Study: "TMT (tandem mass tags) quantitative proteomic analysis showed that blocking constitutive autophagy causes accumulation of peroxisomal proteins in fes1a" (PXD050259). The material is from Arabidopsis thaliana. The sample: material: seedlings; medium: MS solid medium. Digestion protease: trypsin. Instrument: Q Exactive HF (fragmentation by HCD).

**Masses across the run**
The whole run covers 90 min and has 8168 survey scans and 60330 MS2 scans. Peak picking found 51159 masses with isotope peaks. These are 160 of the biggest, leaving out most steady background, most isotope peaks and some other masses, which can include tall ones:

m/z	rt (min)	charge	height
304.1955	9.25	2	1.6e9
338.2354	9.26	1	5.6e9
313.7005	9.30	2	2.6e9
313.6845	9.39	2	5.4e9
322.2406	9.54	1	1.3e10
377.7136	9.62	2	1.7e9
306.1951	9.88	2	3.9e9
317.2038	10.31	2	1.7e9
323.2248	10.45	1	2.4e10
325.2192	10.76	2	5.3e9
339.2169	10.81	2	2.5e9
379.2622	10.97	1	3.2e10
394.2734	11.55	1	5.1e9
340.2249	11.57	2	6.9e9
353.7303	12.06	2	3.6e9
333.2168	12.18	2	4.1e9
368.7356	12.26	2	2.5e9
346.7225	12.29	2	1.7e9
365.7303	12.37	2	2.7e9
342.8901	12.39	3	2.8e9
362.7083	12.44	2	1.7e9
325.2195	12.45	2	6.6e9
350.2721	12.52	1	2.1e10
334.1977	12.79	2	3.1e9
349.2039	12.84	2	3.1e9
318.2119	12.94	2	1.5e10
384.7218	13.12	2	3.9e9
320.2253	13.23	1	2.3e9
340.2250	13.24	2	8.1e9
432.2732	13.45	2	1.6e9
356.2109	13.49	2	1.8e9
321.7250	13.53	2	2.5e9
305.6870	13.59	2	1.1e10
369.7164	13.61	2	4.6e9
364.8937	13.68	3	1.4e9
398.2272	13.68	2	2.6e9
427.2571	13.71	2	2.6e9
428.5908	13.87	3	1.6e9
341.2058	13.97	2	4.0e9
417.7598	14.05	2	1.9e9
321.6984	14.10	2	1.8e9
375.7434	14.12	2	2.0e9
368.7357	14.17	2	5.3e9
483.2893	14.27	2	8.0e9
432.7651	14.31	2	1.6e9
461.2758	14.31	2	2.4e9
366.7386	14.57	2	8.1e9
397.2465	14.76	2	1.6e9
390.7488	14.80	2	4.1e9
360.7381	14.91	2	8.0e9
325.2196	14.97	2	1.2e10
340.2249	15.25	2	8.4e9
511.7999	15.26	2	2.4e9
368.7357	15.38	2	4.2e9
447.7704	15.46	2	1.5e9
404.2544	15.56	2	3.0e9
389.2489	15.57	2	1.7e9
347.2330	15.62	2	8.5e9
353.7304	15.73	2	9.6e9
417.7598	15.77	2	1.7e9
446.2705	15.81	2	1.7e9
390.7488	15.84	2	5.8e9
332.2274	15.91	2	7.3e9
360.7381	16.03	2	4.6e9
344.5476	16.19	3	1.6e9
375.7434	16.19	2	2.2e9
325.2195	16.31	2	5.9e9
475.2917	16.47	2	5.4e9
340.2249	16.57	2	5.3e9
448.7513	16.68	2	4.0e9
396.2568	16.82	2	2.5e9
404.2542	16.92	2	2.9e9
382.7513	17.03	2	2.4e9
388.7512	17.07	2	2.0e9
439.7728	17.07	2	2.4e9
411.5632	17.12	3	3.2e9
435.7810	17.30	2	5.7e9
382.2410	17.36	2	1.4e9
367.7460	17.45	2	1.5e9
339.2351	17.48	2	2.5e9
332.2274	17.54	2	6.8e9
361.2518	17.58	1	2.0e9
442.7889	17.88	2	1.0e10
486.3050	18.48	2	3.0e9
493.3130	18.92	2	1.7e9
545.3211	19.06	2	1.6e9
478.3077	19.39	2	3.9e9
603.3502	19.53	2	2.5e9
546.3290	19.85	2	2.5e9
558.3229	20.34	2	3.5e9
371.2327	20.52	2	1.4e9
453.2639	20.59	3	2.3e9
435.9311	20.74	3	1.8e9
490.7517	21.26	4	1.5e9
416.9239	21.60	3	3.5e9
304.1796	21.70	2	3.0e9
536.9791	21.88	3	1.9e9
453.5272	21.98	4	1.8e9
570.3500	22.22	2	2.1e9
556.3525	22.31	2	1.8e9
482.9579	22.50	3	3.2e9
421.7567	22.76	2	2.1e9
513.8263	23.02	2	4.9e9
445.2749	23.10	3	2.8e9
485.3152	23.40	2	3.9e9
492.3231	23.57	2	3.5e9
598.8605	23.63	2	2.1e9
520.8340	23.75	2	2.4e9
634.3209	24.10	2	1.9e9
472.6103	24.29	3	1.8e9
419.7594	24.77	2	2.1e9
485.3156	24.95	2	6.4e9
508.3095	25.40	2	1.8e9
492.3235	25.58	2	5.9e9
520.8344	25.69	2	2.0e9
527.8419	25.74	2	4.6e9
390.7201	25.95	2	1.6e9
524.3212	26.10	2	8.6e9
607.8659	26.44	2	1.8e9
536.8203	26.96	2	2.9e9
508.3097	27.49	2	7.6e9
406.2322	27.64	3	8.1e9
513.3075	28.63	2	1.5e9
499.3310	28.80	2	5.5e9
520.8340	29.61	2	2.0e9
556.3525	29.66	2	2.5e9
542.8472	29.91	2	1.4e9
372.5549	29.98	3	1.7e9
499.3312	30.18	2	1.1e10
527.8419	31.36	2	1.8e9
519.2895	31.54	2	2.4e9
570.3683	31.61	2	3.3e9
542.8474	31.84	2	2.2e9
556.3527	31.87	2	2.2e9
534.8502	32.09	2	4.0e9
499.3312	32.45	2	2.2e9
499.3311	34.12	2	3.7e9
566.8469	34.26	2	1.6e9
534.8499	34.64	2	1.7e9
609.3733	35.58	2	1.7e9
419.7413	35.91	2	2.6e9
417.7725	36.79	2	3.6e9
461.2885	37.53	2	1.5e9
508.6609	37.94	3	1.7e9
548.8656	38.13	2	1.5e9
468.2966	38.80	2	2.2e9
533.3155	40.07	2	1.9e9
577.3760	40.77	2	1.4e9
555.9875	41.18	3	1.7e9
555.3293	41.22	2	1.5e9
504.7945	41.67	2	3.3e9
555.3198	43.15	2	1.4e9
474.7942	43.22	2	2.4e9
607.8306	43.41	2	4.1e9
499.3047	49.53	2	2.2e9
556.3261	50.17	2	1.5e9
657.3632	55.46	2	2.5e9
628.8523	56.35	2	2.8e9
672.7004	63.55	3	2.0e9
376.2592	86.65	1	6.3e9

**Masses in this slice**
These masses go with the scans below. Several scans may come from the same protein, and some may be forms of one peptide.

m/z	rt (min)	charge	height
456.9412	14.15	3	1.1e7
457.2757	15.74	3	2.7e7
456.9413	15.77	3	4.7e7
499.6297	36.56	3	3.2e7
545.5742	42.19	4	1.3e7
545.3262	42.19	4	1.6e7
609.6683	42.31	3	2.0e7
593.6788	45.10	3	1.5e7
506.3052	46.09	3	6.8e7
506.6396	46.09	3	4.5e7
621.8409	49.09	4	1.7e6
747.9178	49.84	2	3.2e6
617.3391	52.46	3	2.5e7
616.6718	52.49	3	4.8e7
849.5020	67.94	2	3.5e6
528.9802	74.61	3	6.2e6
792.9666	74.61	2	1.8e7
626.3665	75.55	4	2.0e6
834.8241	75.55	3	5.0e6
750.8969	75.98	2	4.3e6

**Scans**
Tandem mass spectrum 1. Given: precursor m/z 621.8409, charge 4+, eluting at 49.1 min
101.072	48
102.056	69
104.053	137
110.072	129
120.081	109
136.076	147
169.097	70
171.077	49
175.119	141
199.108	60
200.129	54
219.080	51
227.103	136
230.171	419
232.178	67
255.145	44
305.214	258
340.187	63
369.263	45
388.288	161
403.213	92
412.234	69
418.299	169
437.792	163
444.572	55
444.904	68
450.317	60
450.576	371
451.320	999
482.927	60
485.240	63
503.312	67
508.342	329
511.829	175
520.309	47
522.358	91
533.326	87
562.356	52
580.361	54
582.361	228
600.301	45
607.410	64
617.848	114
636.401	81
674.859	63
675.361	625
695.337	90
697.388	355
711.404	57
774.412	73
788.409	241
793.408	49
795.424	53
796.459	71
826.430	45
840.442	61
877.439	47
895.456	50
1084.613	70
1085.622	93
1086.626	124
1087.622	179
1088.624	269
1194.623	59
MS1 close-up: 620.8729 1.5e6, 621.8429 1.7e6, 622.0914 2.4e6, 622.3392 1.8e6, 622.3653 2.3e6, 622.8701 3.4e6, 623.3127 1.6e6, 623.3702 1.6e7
Top candidate: [+304.2071]-K[+304.2071]HMNDDPELVDMK[+304.2071]
Match probability: 99%
Source protein: Glycerol-3-phosphate acyltransferase, chloroplastic (ATS1, Q43307)
Assignments: 451.320 is y1 +K[+304.2071] | 582.361 is y2 +M | 697.388 is y3 +D | 796.459 is y4 +V | 369.263 is b1²⁺ +[+304.2071]-K[+304.2071] | 437.792 is b2²⁺ +H | 503.312 is b3²⁺ +M | 617.848 is b5²⁺ +ND | 412.234 is b5³⁺ | 675.361 is b6²⁺ +D | 450.576 is b6³⁺ | 482.927 is b7³⁺ +P | 788.409 is b8²⁺ +E | 199.108 is internal PE-CO | 227.103 is internal PE | 340.187 is internal PEL | 102.056 is immonium E | 104.053 is immonium M | 110.072 is immonium H | 305.214 is tag ion

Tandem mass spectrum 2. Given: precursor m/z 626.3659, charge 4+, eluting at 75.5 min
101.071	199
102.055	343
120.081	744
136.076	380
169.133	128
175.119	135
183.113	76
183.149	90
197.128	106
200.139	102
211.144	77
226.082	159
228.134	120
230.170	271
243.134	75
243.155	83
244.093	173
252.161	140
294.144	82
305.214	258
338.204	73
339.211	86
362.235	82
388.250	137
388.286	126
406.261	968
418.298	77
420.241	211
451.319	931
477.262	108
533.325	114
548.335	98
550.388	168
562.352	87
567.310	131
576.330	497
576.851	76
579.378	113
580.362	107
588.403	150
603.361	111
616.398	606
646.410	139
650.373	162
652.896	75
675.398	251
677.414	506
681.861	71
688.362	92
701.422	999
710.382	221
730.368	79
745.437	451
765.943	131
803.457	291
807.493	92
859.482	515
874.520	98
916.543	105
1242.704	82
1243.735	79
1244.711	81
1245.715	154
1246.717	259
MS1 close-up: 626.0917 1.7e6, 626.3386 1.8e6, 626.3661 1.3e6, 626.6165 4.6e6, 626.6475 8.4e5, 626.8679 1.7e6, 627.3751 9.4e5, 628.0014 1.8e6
Top candidate: [+304.2071]-TPLENLEPVLREDIQK[+304.2071]
Match probability: 99%
Source protein: Protein ROOT HAIR DEFECTIVE 3 (RHD3, P93042) (or a close relative)
Assignments: 451.319 is y1 +K[+304.2071] | 579.378 is y2 +Q | 807.493 is y4 +DI | 603.361 is y7²⁺ +LRE | 652.896 is y8²⁺ +V | 701.422 is y9²⁺ +P | 765.943 is y10²⁺ +E | 406.261 is b1 +[+304.2071]-T | 616.398 is b3 +PL | 745.437 is b4 +E | 859.482 is b5 +N | 562.352 is y2-NH3 | 588.403 is a3 | 567.310 is internal PLENL | 710.382 is internal PVLRED | 101.071 is immonium Q | 102.055 is immonium E | 305.214 is tag ion

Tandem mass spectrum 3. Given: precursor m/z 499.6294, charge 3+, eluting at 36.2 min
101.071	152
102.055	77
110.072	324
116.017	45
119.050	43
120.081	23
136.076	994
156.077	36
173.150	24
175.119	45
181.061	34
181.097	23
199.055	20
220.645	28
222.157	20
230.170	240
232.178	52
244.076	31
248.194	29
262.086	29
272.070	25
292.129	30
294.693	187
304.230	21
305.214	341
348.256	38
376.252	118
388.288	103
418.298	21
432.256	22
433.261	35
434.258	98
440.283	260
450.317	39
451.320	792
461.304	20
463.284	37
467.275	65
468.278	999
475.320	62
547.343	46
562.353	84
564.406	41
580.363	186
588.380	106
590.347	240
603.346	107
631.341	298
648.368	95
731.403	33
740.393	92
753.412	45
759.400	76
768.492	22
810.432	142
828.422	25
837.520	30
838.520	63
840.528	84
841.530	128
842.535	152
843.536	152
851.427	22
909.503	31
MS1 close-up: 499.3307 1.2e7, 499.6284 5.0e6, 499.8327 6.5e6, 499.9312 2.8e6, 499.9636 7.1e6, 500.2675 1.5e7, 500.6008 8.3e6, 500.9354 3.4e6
Top candidate: [+304.2071]-AVDYGVHK[+304.2071]
Match probability: 99%
Source protein: Cytochrome b-c1 complex subunit 9, mitochondrial (QCR9, Q9LXJ2)
Assignments: 451.320 is y1 +K[+304.2071] | 588.380 is y2 +H | 294.693 is y2²⁺ | 376.252 is b1 +[+304.2071]-A | 475.320 is b2 +V | 590.347 is b3 +D | 753.412 is b4 +Y | 810.432 is b5 +G | 909.503 is b6 +V | 348.256 is a1 | 562.353 is a3 | 110.072 is immonium H | 136.076 is immonium Y | 305.214 is tag ion

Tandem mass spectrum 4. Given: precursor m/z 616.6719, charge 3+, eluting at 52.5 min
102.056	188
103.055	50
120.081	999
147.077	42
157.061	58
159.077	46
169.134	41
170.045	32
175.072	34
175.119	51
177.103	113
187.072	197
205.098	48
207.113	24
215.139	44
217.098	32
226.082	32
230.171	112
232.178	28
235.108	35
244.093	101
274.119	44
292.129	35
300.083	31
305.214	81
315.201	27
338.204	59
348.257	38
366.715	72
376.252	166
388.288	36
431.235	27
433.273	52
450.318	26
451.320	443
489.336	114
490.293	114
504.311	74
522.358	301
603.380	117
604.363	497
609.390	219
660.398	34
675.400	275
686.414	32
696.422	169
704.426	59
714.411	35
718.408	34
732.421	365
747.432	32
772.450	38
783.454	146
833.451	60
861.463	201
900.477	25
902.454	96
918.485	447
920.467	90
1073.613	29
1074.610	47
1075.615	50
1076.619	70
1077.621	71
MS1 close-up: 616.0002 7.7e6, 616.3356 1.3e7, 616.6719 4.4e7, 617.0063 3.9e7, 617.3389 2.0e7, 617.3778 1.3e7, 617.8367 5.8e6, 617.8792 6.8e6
Top candidate: [+304.2071]-ALDAGEGFSSSAK[+304.2071]
Match probability: 99%
Source protein: Protein ROOT HAIR DEFECTIVE 3 (RHD3, P93042)
Assignments: 451.320 is y1 +K[+304.2071] | 522.358 is y2 +A | 609.390 is y3 +S | 696.422 is y4 +S | 783.454 is y5 +S | 376.252 is b1 +[+304.2071]-A | 489.336 is b2 +L | 604.363 is b3 +D | 675.400 is b4 +A | 732.421 is b5 +G | 861.463 is b6 +E | 918.485 is b7 +G | 714.411 is b5-H2O | 900.477 is b7-H2O | 348.257 is a1 | 704.426 is a5 | 147.077 is internal SS-CO | 157.061 is internal SS-H2O | 159.077 is internal SA | 175.072 is internal SS | 177.103 is internal GF-CO | 187.072 is internal DA | 205.098 is internal GF | 207.113 is internal FS-CO | 217.098 is internal FS-H2O | 235.108 is internal FS | 244.093 is internal DAG | 274.119 is internal GFS-H2O | 292.129 is internal GFS | 102.056 is immonium E | 120.081 is immonium F | 305.214 is tag ion

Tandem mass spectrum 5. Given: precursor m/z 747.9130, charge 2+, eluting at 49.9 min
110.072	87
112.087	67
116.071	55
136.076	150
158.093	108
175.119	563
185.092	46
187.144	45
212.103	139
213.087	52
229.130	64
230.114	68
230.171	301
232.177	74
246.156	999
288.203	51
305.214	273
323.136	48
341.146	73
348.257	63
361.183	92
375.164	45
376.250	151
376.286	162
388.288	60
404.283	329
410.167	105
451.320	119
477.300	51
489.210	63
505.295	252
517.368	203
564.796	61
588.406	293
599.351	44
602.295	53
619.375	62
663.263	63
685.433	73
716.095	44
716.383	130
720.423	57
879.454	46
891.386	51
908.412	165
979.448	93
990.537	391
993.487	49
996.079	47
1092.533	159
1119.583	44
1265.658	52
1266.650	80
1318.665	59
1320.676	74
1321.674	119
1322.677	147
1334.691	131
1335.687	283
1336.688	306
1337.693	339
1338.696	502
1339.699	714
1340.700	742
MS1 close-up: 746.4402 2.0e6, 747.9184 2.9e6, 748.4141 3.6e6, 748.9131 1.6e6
Top candidate: [+304.2071]-AEPNYNLTIR
Match probability: 99%
Source protein: Ricin B-like lectin EULS3 (EULS3, Q945P1)
Assignments: 175.119 is y1 +R | 288.203 is y2 +I | 990.537 is y8 | 1119.583 is y9 +E | 376.250 is b1 +[+304.2071]-A | 505.295 is b2 +E | 716.383 is b4 +PN | 879.454 is b5 +Y | 993.487 is b6 +N | 158.093 is y1-NH3 | 599.351 is y5-NH3 | 348.257 is a1 | 477.300 is a2 | 323.136 is internal EPN-H2O | 341.146 is internal EPN | 375.164 is internal PNY | 489.210 is internal PNYN | 602.295 is internal PNYNL | 112.087 is immonium R-NH3 | 136.076 is immonium Y | 305.214 is tag ion

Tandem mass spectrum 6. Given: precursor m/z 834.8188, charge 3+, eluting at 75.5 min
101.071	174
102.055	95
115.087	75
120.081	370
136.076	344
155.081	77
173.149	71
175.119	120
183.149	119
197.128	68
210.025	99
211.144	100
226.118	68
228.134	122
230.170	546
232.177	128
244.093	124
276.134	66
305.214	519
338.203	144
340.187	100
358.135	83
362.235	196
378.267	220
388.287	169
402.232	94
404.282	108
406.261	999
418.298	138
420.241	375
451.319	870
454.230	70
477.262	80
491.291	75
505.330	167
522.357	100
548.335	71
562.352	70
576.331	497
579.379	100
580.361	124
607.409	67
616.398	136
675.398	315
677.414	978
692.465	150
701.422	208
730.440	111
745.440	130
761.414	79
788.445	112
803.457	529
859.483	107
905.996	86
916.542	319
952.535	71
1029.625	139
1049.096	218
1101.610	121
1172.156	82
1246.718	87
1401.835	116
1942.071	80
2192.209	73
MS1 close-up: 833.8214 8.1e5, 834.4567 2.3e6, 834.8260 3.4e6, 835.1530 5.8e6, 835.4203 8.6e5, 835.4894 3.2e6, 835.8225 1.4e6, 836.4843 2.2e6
The same neutral mass as scan 2, in a different charge state and at about the same time. Shared peaks include scan 2's b1, b3, b4, b5, y1, y2 and y9²⁺.
Top candidate: [+304.2071]-TPLENLEPVLREDIQK[+304.2071]
Match probability: 99%
Source protein: Protein ROOT HAIR DEFECTIVE 3 (RHD3, P93042) (or a close relative)
Assignments: 451.319 is y1 +K[+304.2071] | 579.379 is y2 +Q | 692.465 is y3 +I | 1401.835 is y9 | 701.422 is y9²⁺ | 1049.096 is y15²⁺ | 406.261 is b1 +[+304.2071]-T | 616.398 is b3 +PL | 745.440 is b4 +E | 859.483 is b5 +N | 1101.610 is b7 +LE | 905.996 is b13²⁺ | 562.352 is y2-NH3 | 378.267 is a1 | 340.187 is internal PLE | 454.230 is internal PLEN | 101.071 is immonium Q | 102.055 is immonium E | 305.214 is tag ion

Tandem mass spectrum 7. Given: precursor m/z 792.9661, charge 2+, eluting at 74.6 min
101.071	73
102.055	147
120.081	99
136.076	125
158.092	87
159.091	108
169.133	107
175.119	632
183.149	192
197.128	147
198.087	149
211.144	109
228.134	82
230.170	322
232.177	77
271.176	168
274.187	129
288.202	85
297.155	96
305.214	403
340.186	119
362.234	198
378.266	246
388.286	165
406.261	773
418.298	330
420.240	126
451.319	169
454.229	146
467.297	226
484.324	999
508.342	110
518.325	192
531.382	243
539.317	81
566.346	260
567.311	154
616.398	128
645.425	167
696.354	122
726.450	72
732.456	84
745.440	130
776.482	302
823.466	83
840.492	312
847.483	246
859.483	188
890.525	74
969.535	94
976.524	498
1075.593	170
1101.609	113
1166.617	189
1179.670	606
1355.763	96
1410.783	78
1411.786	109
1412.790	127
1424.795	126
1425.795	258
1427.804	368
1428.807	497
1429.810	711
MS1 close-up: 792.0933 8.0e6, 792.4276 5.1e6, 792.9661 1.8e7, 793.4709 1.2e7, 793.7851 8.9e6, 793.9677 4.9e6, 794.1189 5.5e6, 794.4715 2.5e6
Compared with scan 2, this peptide measures about 917.52 Da lighter. Shared peaks include that scan's b1, b3, b4 and b5.
Top candidate: [+304.2071]-TPLENLEPVLR
Match probability: 99%
Source protein: Protein ROOT HAIR DEFECTIVE 3 (RHD3, P93042) (or a close relative)
Assignments: 175.119 is y1 +R | 288.202 is y2 +L | 484.324 is y4 +PV | 726.450 is y6 +LE | 840.492 is y7 +N | 969.535 is y8 +E | 1179.670 is y10 +PL | 406.261 is b1 +[+304.2071]-T | 616.398 is b3 +PL | 745.440 is b4 +E | 859.483 is b5 +N | 1101.609 is b7 +LE | 158.092 is y1-NH3 | 271.176 is y2-NH3 | 467.297 is y4-NH3 | 823.466 is y7-NH3 | 378.266 is a1 | 340.186 is internal PLE | 454.229 is internal PLEN | 567.311 is internal PLENL | 696.354 is internal PLENLE | 102.055 is immonium E | 305.214 is tag ion

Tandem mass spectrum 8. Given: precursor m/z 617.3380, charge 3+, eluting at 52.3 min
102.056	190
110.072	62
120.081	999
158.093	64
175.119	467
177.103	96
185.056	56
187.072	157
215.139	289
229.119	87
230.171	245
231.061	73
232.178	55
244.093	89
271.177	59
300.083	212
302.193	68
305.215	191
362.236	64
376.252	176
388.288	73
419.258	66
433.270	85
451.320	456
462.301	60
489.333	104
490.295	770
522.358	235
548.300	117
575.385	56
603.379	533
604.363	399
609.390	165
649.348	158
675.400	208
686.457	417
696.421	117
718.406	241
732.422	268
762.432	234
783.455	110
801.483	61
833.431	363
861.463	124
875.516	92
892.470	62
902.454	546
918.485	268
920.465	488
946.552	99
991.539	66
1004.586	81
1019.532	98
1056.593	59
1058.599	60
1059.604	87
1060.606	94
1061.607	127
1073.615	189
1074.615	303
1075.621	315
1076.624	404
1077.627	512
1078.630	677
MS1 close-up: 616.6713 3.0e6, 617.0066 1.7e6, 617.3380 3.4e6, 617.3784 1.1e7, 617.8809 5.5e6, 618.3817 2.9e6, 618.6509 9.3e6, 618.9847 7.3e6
Top candidate: [+304.2071]-ALDAGEGFSSSAK[+304.2071] picked at isotope +2
Match probability: 99%
Source protein: Protein ROOT HAIR DEFECTIVE 3 (RHD3, P93042)
Assignments: 451.320 is y1 +K[+304.2071] | 522.358 is y2 +A | 609.390 is y3 +S | 696.421 is y4 +S | 783.455 is y5 +S | 376.252 is b1 +[+304.2071]-A | 489.333 is b2 +L | 604.363 is b3 +D | 675.400 is b4 +A | 732.422 is b5 +G | 861.463 is b6 +E | 918.485 is b7 +G | 244.093 is internal DAG | 102.056 is immonium E | 120.081 is immonium F | 305.215 is tag ion

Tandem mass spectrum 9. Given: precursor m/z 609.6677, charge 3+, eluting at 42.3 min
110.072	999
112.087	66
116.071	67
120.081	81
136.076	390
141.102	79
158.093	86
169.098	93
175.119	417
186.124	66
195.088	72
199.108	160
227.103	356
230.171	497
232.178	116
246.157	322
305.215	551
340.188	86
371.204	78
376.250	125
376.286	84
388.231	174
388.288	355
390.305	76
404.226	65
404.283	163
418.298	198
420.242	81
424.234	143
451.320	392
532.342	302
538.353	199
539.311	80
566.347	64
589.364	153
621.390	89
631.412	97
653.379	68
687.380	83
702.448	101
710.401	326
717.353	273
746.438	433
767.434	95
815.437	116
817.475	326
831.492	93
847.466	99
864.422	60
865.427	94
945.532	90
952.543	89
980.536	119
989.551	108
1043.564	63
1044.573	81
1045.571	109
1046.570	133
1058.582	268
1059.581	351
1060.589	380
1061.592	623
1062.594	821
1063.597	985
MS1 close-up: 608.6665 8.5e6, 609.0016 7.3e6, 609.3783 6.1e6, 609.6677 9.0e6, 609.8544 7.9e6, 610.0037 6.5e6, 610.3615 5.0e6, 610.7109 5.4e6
Top candidate: [+304.2071]-LNVDAYHGDSK[+304.2071]
Match probability: 99%
Source protein: Ricin B-like lectin EULS3 (EULS3, Q945P1)
Assignments: 451.320 is y1 +K[+304.2071] | 538.353 is y2 +S | 653.379 is y3 +D | 710.401 is y4 +G | 847.466 is y5 +H | 424.234 is y5²⁺ | 418.298 is b1 +[+304.2071]-L | 532.342 is b2 +N | 631.412 is b3 +V | 746.438 is b4 +D | 817.475 is b5 +A | 980.536 is b6 +Y | 390.305 is a1 | 952.543 is a6 | 110.072 is immonium H | 136.076 is immonium Y | 305.215 is tag ion

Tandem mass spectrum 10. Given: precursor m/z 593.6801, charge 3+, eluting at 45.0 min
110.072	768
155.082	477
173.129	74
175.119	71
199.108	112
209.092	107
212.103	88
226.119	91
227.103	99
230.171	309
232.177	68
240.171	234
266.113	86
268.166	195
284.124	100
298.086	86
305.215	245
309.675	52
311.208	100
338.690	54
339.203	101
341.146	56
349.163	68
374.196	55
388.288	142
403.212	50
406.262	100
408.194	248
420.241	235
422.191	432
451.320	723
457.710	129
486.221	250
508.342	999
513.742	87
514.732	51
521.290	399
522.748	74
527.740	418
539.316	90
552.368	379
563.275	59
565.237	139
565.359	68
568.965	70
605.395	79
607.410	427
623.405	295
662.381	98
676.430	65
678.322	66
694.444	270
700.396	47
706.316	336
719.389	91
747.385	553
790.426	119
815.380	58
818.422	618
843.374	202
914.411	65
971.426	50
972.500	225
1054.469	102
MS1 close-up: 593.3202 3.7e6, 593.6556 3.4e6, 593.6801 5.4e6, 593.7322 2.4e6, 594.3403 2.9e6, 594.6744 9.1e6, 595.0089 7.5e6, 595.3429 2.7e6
Top candidate: [+304.2071]-DTPEAPGIAATK[+304.2071]
Match probability: 90%
Source protein: Dicarboxylate transporter 2.1, chloroplastic (DIT2-1, Q9FMF7)
Assignments: 451.320 is y1 +K[+304.2071] | 552.368 is y2 +T | 623.405 is y3 +A | 694.444 is y4 +A | 420.241 is b1 +[+304.2071]-D | 521.290 is b2 +T | 747.385 is b4 +PE | 818.422 is b5 +A | 972.500 is b7 +PG | 605.395 is y3-H2O | 676.430 is y4-H2O | 719.389 is a4 | 790.426 is a5 | 226.119 is internal APG | 268.166 is internal PGI | 339.203 is internal APGI | 305.215 is tag ion

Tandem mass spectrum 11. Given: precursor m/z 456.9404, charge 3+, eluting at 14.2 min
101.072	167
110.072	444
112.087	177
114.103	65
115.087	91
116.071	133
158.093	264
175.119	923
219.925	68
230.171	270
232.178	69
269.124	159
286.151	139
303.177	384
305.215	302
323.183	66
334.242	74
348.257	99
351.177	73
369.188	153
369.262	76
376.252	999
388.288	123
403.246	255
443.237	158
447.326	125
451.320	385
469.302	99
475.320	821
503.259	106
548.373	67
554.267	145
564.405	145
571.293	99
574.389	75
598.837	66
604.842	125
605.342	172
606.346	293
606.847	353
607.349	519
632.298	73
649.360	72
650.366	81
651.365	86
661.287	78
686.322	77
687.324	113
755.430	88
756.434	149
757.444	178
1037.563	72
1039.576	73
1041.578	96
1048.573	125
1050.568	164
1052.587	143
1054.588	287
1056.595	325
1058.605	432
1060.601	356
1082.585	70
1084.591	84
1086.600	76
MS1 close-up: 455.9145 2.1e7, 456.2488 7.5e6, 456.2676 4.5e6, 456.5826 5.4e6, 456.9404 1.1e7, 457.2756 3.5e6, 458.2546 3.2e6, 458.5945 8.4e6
Top candidate: [+304.2071]-K[+304.2071]EAEAGR
Match probability: 85%
Source protein: Glycerol-3-phosphate acyltransferase, chloroplastic (ATS1, Q43307)
Assignments: 175.119 is y1 +R | 303.177 is y3 +AG | 503.259 is y5 +AE | 632.298 is y6 +E | 369.262 is b1²⁺ +[+304.2071]-K[+304.2071] | 469.302 is b3²⁺ +EA | 158.093 is y1-NH3 | 286.151 is y3-NH3 | 112.087 is immonium R-NH3 | 305.215 is tag ion

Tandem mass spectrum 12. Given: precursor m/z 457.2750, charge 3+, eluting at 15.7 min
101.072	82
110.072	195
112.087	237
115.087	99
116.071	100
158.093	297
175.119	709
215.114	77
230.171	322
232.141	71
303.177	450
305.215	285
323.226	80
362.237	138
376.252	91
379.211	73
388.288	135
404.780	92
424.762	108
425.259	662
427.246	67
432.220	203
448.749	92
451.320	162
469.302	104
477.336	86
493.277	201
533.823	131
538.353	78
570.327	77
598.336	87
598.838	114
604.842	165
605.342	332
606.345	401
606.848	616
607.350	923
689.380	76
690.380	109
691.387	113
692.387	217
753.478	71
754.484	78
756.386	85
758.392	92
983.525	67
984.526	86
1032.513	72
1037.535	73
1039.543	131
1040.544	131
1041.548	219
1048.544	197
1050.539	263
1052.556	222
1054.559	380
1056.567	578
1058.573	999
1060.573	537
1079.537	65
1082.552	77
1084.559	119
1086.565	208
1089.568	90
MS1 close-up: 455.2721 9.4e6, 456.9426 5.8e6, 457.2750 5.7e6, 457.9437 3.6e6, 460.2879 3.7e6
Top candidate: [+304.2071]-AK[+304.2071]EEAGR picked at isotope +1
Match probability: 99%
Source protein: Protein ROOT HAIR DEFECTIVE 3 (RHD3, P93042)
Assignments: 175.119 is y1 +R | 232.141 is y2 +G | 303.177 is y3 +A | 432.220 is y4 +E | 376.252 is b1 +[+304.2071]-A | 404.780 is b2²⁺ +K[+304.2071] | 469.302 is b3²⁺ +E | 533.823 is b4²⁺ +E | 158.093 is y1-NH3 | 215.114 is y2-NH3 | 112.087 is immonium R-NH3 | 305.215 is tag ion

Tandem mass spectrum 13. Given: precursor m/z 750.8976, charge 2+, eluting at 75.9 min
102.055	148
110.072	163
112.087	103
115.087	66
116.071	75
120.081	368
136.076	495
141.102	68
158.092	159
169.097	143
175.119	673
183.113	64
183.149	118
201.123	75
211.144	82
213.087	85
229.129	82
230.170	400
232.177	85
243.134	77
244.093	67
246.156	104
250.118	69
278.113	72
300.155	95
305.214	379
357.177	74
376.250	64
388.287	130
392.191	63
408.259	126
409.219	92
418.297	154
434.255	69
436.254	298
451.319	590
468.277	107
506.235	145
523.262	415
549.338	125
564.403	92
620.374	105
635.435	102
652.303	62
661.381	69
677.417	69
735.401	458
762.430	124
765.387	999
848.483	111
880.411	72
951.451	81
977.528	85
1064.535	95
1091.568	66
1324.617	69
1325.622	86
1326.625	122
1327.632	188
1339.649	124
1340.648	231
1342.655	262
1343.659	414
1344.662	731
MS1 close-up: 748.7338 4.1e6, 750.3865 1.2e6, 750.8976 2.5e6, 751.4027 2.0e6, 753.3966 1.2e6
Top candidate: [+304.2071]-MLADLENYAR picked at isotope +1
Match probability: 99%
Source protein: Protein ROOT HAIR DEFECTIVE 3 (RHD3, P93042)
Assignments: 175.119 is y1 +R | 246.156 is y2 +A | 409.219 is y3 +Y | 523.262 is y4 +N | 652.303 is y5 +E | 765.387 is y6 +L | 880.411 is y7 +D | 951.451 is y8 +A | 1064.535 is y9 +L | 436.254 is b1 +[+304.2071]-M | 549.338 is b2 +L | 620.374 is b3 +A | 735.401 is b4 +D | 848.483 is b5 +L | 977.528 is b6 +E | 1091.568 is b7 +N | 158.092 is y1-NH3 | 229.129 is y2-NH3 | 392.191 is y3-NH3 | 506.235 is y4-NH3 | 408.259 is a1 | 243.134 is internal LE | 244.093 is internal EN | 250.118 is internal NY-CO | 278.113 is internal NY | 300.155 is internal LAD | 357.177 is internal LEN | 102.055 is immonium E | 112.087 is immonium R-NH3 | 136.076 is immonium Y | 305.214 is tag ion

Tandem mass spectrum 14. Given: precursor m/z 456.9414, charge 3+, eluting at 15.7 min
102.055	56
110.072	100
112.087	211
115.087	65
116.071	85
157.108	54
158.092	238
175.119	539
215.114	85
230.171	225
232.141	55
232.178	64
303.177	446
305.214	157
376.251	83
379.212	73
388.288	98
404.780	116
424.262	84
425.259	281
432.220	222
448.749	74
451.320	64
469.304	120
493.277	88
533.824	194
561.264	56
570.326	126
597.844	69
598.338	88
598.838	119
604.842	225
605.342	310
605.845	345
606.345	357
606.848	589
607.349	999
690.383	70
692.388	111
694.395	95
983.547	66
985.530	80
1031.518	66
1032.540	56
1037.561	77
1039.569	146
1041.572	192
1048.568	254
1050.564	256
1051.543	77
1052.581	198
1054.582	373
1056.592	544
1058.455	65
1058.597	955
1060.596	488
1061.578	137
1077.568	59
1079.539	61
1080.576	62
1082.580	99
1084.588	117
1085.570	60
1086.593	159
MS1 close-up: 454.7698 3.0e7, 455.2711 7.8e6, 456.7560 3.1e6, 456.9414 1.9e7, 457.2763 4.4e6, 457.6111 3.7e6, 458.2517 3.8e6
Top candidate: [+304.2071]-AK[+304.2071]EEAGR
Match probability: 99%
Source protein: Protein ROOT HAIR DEFECTIVE 3 (RHD3, P93042)
Assignments: 175.119 is y1 +R | 232.141 is y2 +G | 303.177 is y3 +A | 432.220 is y4 +E | 561.264 is y5 +E | 376.251 is b1 +[+304.2071]-A | 404.780 is b2²⁺ +K[+304.2071] | 469.304 is b3²⁺ +E | 533.824 is b4²⁺ +E | 157.108 is y1-H2O | 158.092 is y1-NH3 | 215.114 is y2-NH3 | 102.055 is immonium E | 112.087 is immonium R-NH3 | 305.214 is tag ion

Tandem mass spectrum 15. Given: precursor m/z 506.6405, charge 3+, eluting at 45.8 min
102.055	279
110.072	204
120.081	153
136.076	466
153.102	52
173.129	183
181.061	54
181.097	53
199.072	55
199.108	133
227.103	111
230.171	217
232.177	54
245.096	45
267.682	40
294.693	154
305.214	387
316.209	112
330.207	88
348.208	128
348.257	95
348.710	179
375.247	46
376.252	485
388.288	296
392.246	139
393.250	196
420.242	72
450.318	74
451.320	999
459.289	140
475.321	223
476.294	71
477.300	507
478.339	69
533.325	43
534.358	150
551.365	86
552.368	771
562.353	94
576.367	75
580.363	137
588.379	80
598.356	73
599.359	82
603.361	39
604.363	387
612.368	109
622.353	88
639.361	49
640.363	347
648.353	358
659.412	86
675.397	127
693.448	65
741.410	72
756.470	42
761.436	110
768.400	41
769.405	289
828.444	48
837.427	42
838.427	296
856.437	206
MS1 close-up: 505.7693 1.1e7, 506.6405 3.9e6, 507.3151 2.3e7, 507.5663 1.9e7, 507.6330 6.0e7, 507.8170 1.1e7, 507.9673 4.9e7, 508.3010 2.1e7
Top candidate: [+304.2071]-DLDLPAHK[+304.2071] picked at isotope +1
Match probability: 99%
Source protein: Protein ROOT HAIR DEFECTIVE 3 (RHD3, P93042) (or a close relative)
Assignments: 451.320 is y1 +K[+304.2071] | 588.379 is y2 +H | 294.693 is y2²⁺ | 659.412 is y3 +A | 756.470 is y4 +P | 420.242 is b1 +[+304.2071]-D | 533.325 is b2 +L | 648.353 is b3 +D | 761.436 is b4 +L | 392.246 is a1 | 110.072 is immonium H | 305.214 is tag ion

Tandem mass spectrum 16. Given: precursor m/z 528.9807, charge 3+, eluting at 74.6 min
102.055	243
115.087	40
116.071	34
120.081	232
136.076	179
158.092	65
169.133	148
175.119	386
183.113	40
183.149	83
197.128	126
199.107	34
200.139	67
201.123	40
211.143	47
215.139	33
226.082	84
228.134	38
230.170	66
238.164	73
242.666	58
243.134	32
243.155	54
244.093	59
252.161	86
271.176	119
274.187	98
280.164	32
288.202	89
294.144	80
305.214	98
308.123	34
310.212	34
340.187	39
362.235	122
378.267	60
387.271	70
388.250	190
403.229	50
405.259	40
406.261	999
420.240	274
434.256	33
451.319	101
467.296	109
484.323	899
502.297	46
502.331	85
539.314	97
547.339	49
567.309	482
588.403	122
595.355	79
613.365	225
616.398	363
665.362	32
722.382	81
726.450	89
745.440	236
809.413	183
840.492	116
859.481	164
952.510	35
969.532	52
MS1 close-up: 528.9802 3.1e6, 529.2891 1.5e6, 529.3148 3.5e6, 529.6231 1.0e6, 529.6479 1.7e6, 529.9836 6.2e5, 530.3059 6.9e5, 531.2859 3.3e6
The same neutral mass as scan 7, in a different charge state and at about the same time. Recurring here: that scan's b4, b5, y1, y2, y4, y6, y7 and y8.
Top candidate: [+304.2071]-TPLENLEPVLR
Match probability: 99%
Source protein: Protein ROOT HAIR DEFECTIVE 3 (RHD3, P93042) (or a close relative)
Assignments: 175.119 is y1 +R | 288.202 is y2 +L | 387.271 is y3 +V | 484.323 is y4 +P | 242.666 is y4²⁺ | 613.365 is y5 +E | 726.450 is y6 +L | 840.492 is y7 +N | 969.532 is y8 +E | 406.261 is b1 +[+304.2071]-T | 616.398 is b3 +PL | 745.440 is b4 +E | 859.481 is b5 +N | 158.092 is y1-NH3 | 271.176 is y2-NH3 | 467.296 is y4-NH3 | 595.355 is y5-H2O | 952.510 is y8-NH3 | 378.267 is a1 | 588.403 is a3 | 169.133 is internal PV-CO | 183.149 is internal PL-CO | 197.128 is internal PV | 200.139 is internal NL-CO | 211.143 is internal PL | 215.139 is internal LE-CO | 226.082 is internal EN-H2O | 228.134 is internal NL | 243.134 is internal LE | 244.093 is internal EN | 310.212 is internal PVL | 340.187 is internal PLE | 102.055 is immonium E | 305.214 is tag ion
Probably co-isolated: [+304.2071]-DFPLSGYVEVR (3+, m/z 529.29): 274.187 is y2 | 403.229 is y3 | 502.297 is y4 | 567.309 is b2 | 665.362 is y5 | 722.382 is y6 | 809.413 is y7

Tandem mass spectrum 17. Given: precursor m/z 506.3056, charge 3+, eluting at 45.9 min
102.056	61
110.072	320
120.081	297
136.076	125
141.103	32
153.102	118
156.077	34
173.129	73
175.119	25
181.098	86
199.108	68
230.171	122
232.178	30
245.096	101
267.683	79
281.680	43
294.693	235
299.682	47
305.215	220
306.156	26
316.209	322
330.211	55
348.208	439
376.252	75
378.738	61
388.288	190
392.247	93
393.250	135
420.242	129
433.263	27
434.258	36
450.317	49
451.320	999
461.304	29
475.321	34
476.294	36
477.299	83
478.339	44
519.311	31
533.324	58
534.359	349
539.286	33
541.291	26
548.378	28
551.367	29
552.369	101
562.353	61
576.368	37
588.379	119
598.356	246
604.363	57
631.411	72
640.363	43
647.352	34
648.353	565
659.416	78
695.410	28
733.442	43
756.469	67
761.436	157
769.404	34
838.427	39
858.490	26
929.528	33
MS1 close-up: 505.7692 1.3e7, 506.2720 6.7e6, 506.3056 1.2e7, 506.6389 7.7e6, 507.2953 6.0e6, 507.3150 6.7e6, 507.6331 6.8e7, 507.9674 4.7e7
Top candidate: [+304.2071]-DLDLPAHK[+304.2071]
Match probability: 99%
Source protein: Protein ROOT HAIR DEFECTIVE 3 (RHD3, P93042) (or a close relative)
Assignments: 451.320 is y1 +K[+304.2071] | 588.379 is y2 +H | 294.693 is y2²⁺ | 659.416 is y3 +A | 330.211 is y3²⁺ | 756.469 is y4 +P | 378.738 is y4²⁺ | 420.242 is b1 +[+304.2071]-D | 533.324 is b2 +L | 648.353 is b3 +D | 761.436 is b4 +L | 858.490 is b5 +P | 929.528 is b6 +A | 392.247 is a1 | 733.442 is a4 | 306.156 is internal PAH | 110.072 is immonium H | 305.215 is tag ion

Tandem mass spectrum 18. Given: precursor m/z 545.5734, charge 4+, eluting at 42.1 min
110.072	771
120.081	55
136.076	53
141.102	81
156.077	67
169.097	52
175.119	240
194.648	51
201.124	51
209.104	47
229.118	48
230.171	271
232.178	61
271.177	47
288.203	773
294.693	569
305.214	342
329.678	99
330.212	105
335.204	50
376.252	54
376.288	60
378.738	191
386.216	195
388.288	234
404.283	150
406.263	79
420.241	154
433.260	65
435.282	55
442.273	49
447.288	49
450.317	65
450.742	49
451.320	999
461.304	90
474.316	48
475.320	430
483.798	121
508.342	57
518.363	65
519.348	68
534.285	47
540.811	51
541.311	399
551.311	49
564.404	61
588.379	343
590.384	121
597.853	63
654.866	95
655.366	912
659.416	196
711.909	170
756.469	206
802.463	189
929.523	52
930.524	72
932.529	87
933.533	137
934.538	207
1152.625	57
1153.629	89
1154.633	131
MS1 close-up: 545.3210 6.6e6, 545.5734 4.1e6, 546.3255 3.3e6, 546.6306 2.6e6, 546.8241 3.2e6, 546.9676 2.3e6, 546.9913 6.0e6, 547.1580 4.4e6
Top candidate: [+304.2071]-DNK[+304.2071]DLDLPAHK[+304.2071] picked at isotope +1
Match probability: 99%
Source protein: Protein ROOT HAIR DEFECTIVE 3 (RHD3, P93042)
Assignments: 451.320 is y1 +K[+304.2071] | 588.379 is y2 +H | 294.693 is y2²⁺ | 659.416 is y3 +A | 330.212 is y3²⁺ | 756.469 is y4 +P | 378.738 is y4²⁺ | 435.282 is y5²⁺ +L | 420.241 is b1 +[+304.2071]-D | 534.285 is b2 +N | 483.798 is b3²⁺ +K[+304.2071] | 541.311 is b4²⁺ +D | 597.853 is b5²⁺ +L | 655.366 is b6²⁺ +D | 711.909 is b7²⁺ +L | 141.102 is internal PA-CO | 169.097 is internal PA | 201.124 is internal DL-CO | 209.104 is internal AH | 229.118 is internal DL | 110.072 is immonium H | 305.214 is tag ion

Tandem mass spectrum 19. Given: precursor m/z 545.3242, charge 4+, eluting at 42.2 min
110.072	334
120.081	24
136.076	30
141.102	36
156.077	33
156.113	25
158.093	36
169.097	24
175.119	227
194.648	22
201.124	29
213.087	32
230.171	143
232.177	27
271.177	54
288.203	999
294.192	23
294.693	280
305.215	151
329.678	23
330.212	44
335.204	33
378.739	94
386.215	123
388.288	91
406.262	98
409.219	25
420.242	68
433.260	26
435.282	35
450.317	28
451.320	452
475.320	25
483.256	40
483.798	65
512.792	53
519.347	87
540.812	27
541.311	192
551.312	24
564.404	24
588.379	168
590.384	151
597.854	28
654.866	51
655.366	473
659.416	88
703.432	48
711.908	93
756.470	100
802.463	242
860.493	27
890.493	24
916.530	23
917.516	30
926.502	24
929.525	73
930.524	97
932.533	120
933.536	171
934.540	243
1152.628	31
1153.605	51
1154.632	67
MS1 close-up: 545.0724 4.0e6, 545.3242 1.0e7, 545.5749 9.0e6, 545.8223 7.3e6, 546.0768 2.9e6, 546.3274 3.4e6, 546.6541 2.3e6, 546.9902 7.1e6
Against scan 17, this peptide measures about 661.37 Da heavier. The peaks in common include scan 17's b1, y1, y2, y2²⁺, y3, y3²⁺, y4 and y4²⁺.
Top candidate: [+304.2071]-DNK[+304.2071]DLDLPAHK[+304.2071]
Match probability: 99%
Source protein: Protein ROOT HAIR DEFECTIVE 3 (RHD3, P93042)
Assignments: 451.320 is y1 +K[+304.2071] | 588.379 is y2 +H | 294.693 is y2²⁺ | 659.416 is y3 +A | 330.212 is y3²⁺ | 756.470 is y4 +P | 378.739 is y4²⁺ | 435.282 is y5²⁺ +L | 420.242 is b1 +[+304.2071]-D | 483.798 is b3²⁺ +NK[+304.2071] | 541.311 is b4²⁺ +D | 597.854 is b5²⁺ +L | 655.366 is b6²⁺ +D | 711.908 is b7²⁺ +L | 110.072 is immonium H | 305.215 is tag ion

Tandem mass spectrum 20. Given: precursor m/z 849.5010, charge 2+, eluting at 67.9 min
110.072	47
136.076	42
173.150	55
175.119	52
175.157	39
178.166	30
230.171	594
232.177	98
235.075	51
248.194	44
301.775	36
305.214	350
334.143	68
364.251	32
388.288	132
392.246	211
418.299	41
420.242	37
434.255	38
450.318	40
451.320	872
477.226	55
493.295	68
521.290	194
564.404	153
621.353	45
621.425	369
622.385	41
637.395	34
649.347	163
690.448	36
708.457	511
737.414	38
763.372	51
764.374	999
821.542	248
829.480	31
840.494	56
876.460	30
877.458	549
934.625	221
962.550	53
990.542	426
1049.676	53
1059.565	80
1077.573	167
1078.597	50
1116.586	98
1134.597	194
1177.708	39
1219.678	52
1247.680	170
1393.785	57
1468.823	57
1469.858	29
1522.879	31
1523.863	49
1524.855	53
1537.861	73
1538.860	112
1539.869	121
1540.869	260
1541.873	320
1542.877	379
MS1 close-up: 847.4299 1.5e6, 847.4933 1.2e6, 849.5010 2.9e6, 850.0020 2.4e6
Top candidate: [+304.2071]-SEQDLLSGIK[+304.2071]
Match probability: 99%
Source protein: Glycerol-3-phosphate acyltransferase, chloroplastic (ATS1, Q43307)
Assignments: 451.320 is y1 +K[+304.2071] | 564.404 is y2 +I | 621.425 is y3 +G | 708.457 is y4 +S | 821.542 is y5 +L | 934.625 is y6 +L | 1177.708 is y8 +QD | 392.246 is b1 +[+304.2071]-S | 521.290 is b2 +E | 649.347 is b3 +Q | 764.374 is b4 +D | 877.458 is b5 +L | 990.542 is b6 +L | 1077.573 is b7 +S | 1134.597 is b8 +G | 1247.680 is b9 +I | 690.448 is y4-H2O | 1059.565 is b7-H2O | 1116.586 is b8-H2O | 364.251 is a1 | 493.295 is a2 | 621.353 is a3 | 962.550 is a6 | 1219.678 is a9 | 840.494 is precursor-H2O²⁺ | 305.214 is tag ion

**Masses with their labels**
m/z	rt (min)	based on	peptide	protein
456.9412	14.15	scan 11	[+304.2071]-K[+304.2071]EAEAGR	ATS1
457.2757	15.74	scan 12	[+304.2071]-AK[+304.2071]EEAGR picked at isotope +1	RHD3
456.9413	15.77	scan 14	[+304.2071]-AK[+304.2071]EEAGR	RHD3
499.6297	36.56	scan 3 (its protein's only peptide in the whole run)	[+304.2071]-AVDYGVHK[+304.2071]	QCR9 (rests on one peptide)
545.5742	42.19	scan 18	[+304.2071]-DNK[+304.2071]DLDLPAHK[+304.2071] picked at isotope +1	RHD3
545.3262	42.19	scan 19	[+304.2071]-DNK[+304.2071]DLDLPAHK[+304.2071]	RHD3
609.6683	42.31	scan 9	[+304.2071]-LNVDAYHGDSK[+304.2071]	EULS3
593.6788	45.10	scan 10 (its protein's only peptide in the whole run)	[+304.2071]-DTPEAPGIAATK[+304.2071]	DIT2-1 (rests on one peptide)
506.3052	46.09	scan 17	[+304.2071]-DLDLPAHK[+304.2071]	RHD3 (or a close relative)
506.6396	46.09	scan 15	[+304.2071]-DLDLPAHK[+304.2071] picked at isotope +1	RHD3 (or a close relative)
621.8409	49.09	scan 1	[+304.2071]-K[+304.2071]HMNDDPELVDMK[+304.2071]	ATS1
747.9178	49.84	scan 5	[+304.2071]-AEPNYNLTIR	EULS3
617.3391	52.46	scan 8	[+304.2071]-ALDAGEGFSSSAK[+304.2071] picked at isotope +2	RHD3
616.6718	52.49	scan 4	[+304.2071]-ALDAGEGFSSSAK[+304.2071]	RHD3
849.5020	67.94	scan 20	[+304.2071]-SEQDLLSGIK[+304.2071]	ATS1
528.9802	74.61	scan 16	[+304.2071]-TPLENLEPVLR	RHD3 (or a close relative)
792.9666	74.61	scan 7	[+304.2071]-TPLENLEPVLR	RHD3 (or a close relative)
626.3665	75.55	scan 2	[+304.2071]-TPLENLEPVLREDIQK[+304.2071]	RHD3 (or a close relative)
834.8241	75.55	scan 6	[+304.2071]-TPLENLEPVLREDIQK[+304.2071]	RHD3 (or a close relative)
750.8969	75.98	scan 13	[+304.2071]-MLADLENYAR picked at isotope +1	RHD3

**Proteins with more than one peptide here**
- Scans 1, 11 and 20: 3 peptides of Glycerol-3-phosphate acyltransferase, chloroplastic (ATS1, Q43307). These scans cover residues 103-119 and 283-295 of its 459 residues.
- Scans 2, 4, 6, 7, 8, 12, 13, 14, 15, 16, 17, 18 and 19: 7 peptides of Protein ROOT HAIR DEFECTIVE 3 (RHD3, P93042). These scans cover residues 173-188, 271-281, 389-401, 516-525 and 532-538 of its 802 residues. 3 of the peptides could also come from a close relative.
- Scans 5 and 9: 2 peptides of Ricin B-like lectin EULS3 (EULS3, Q945P1). These scans cover residues 175-184 and 279-289 of its 317 residues.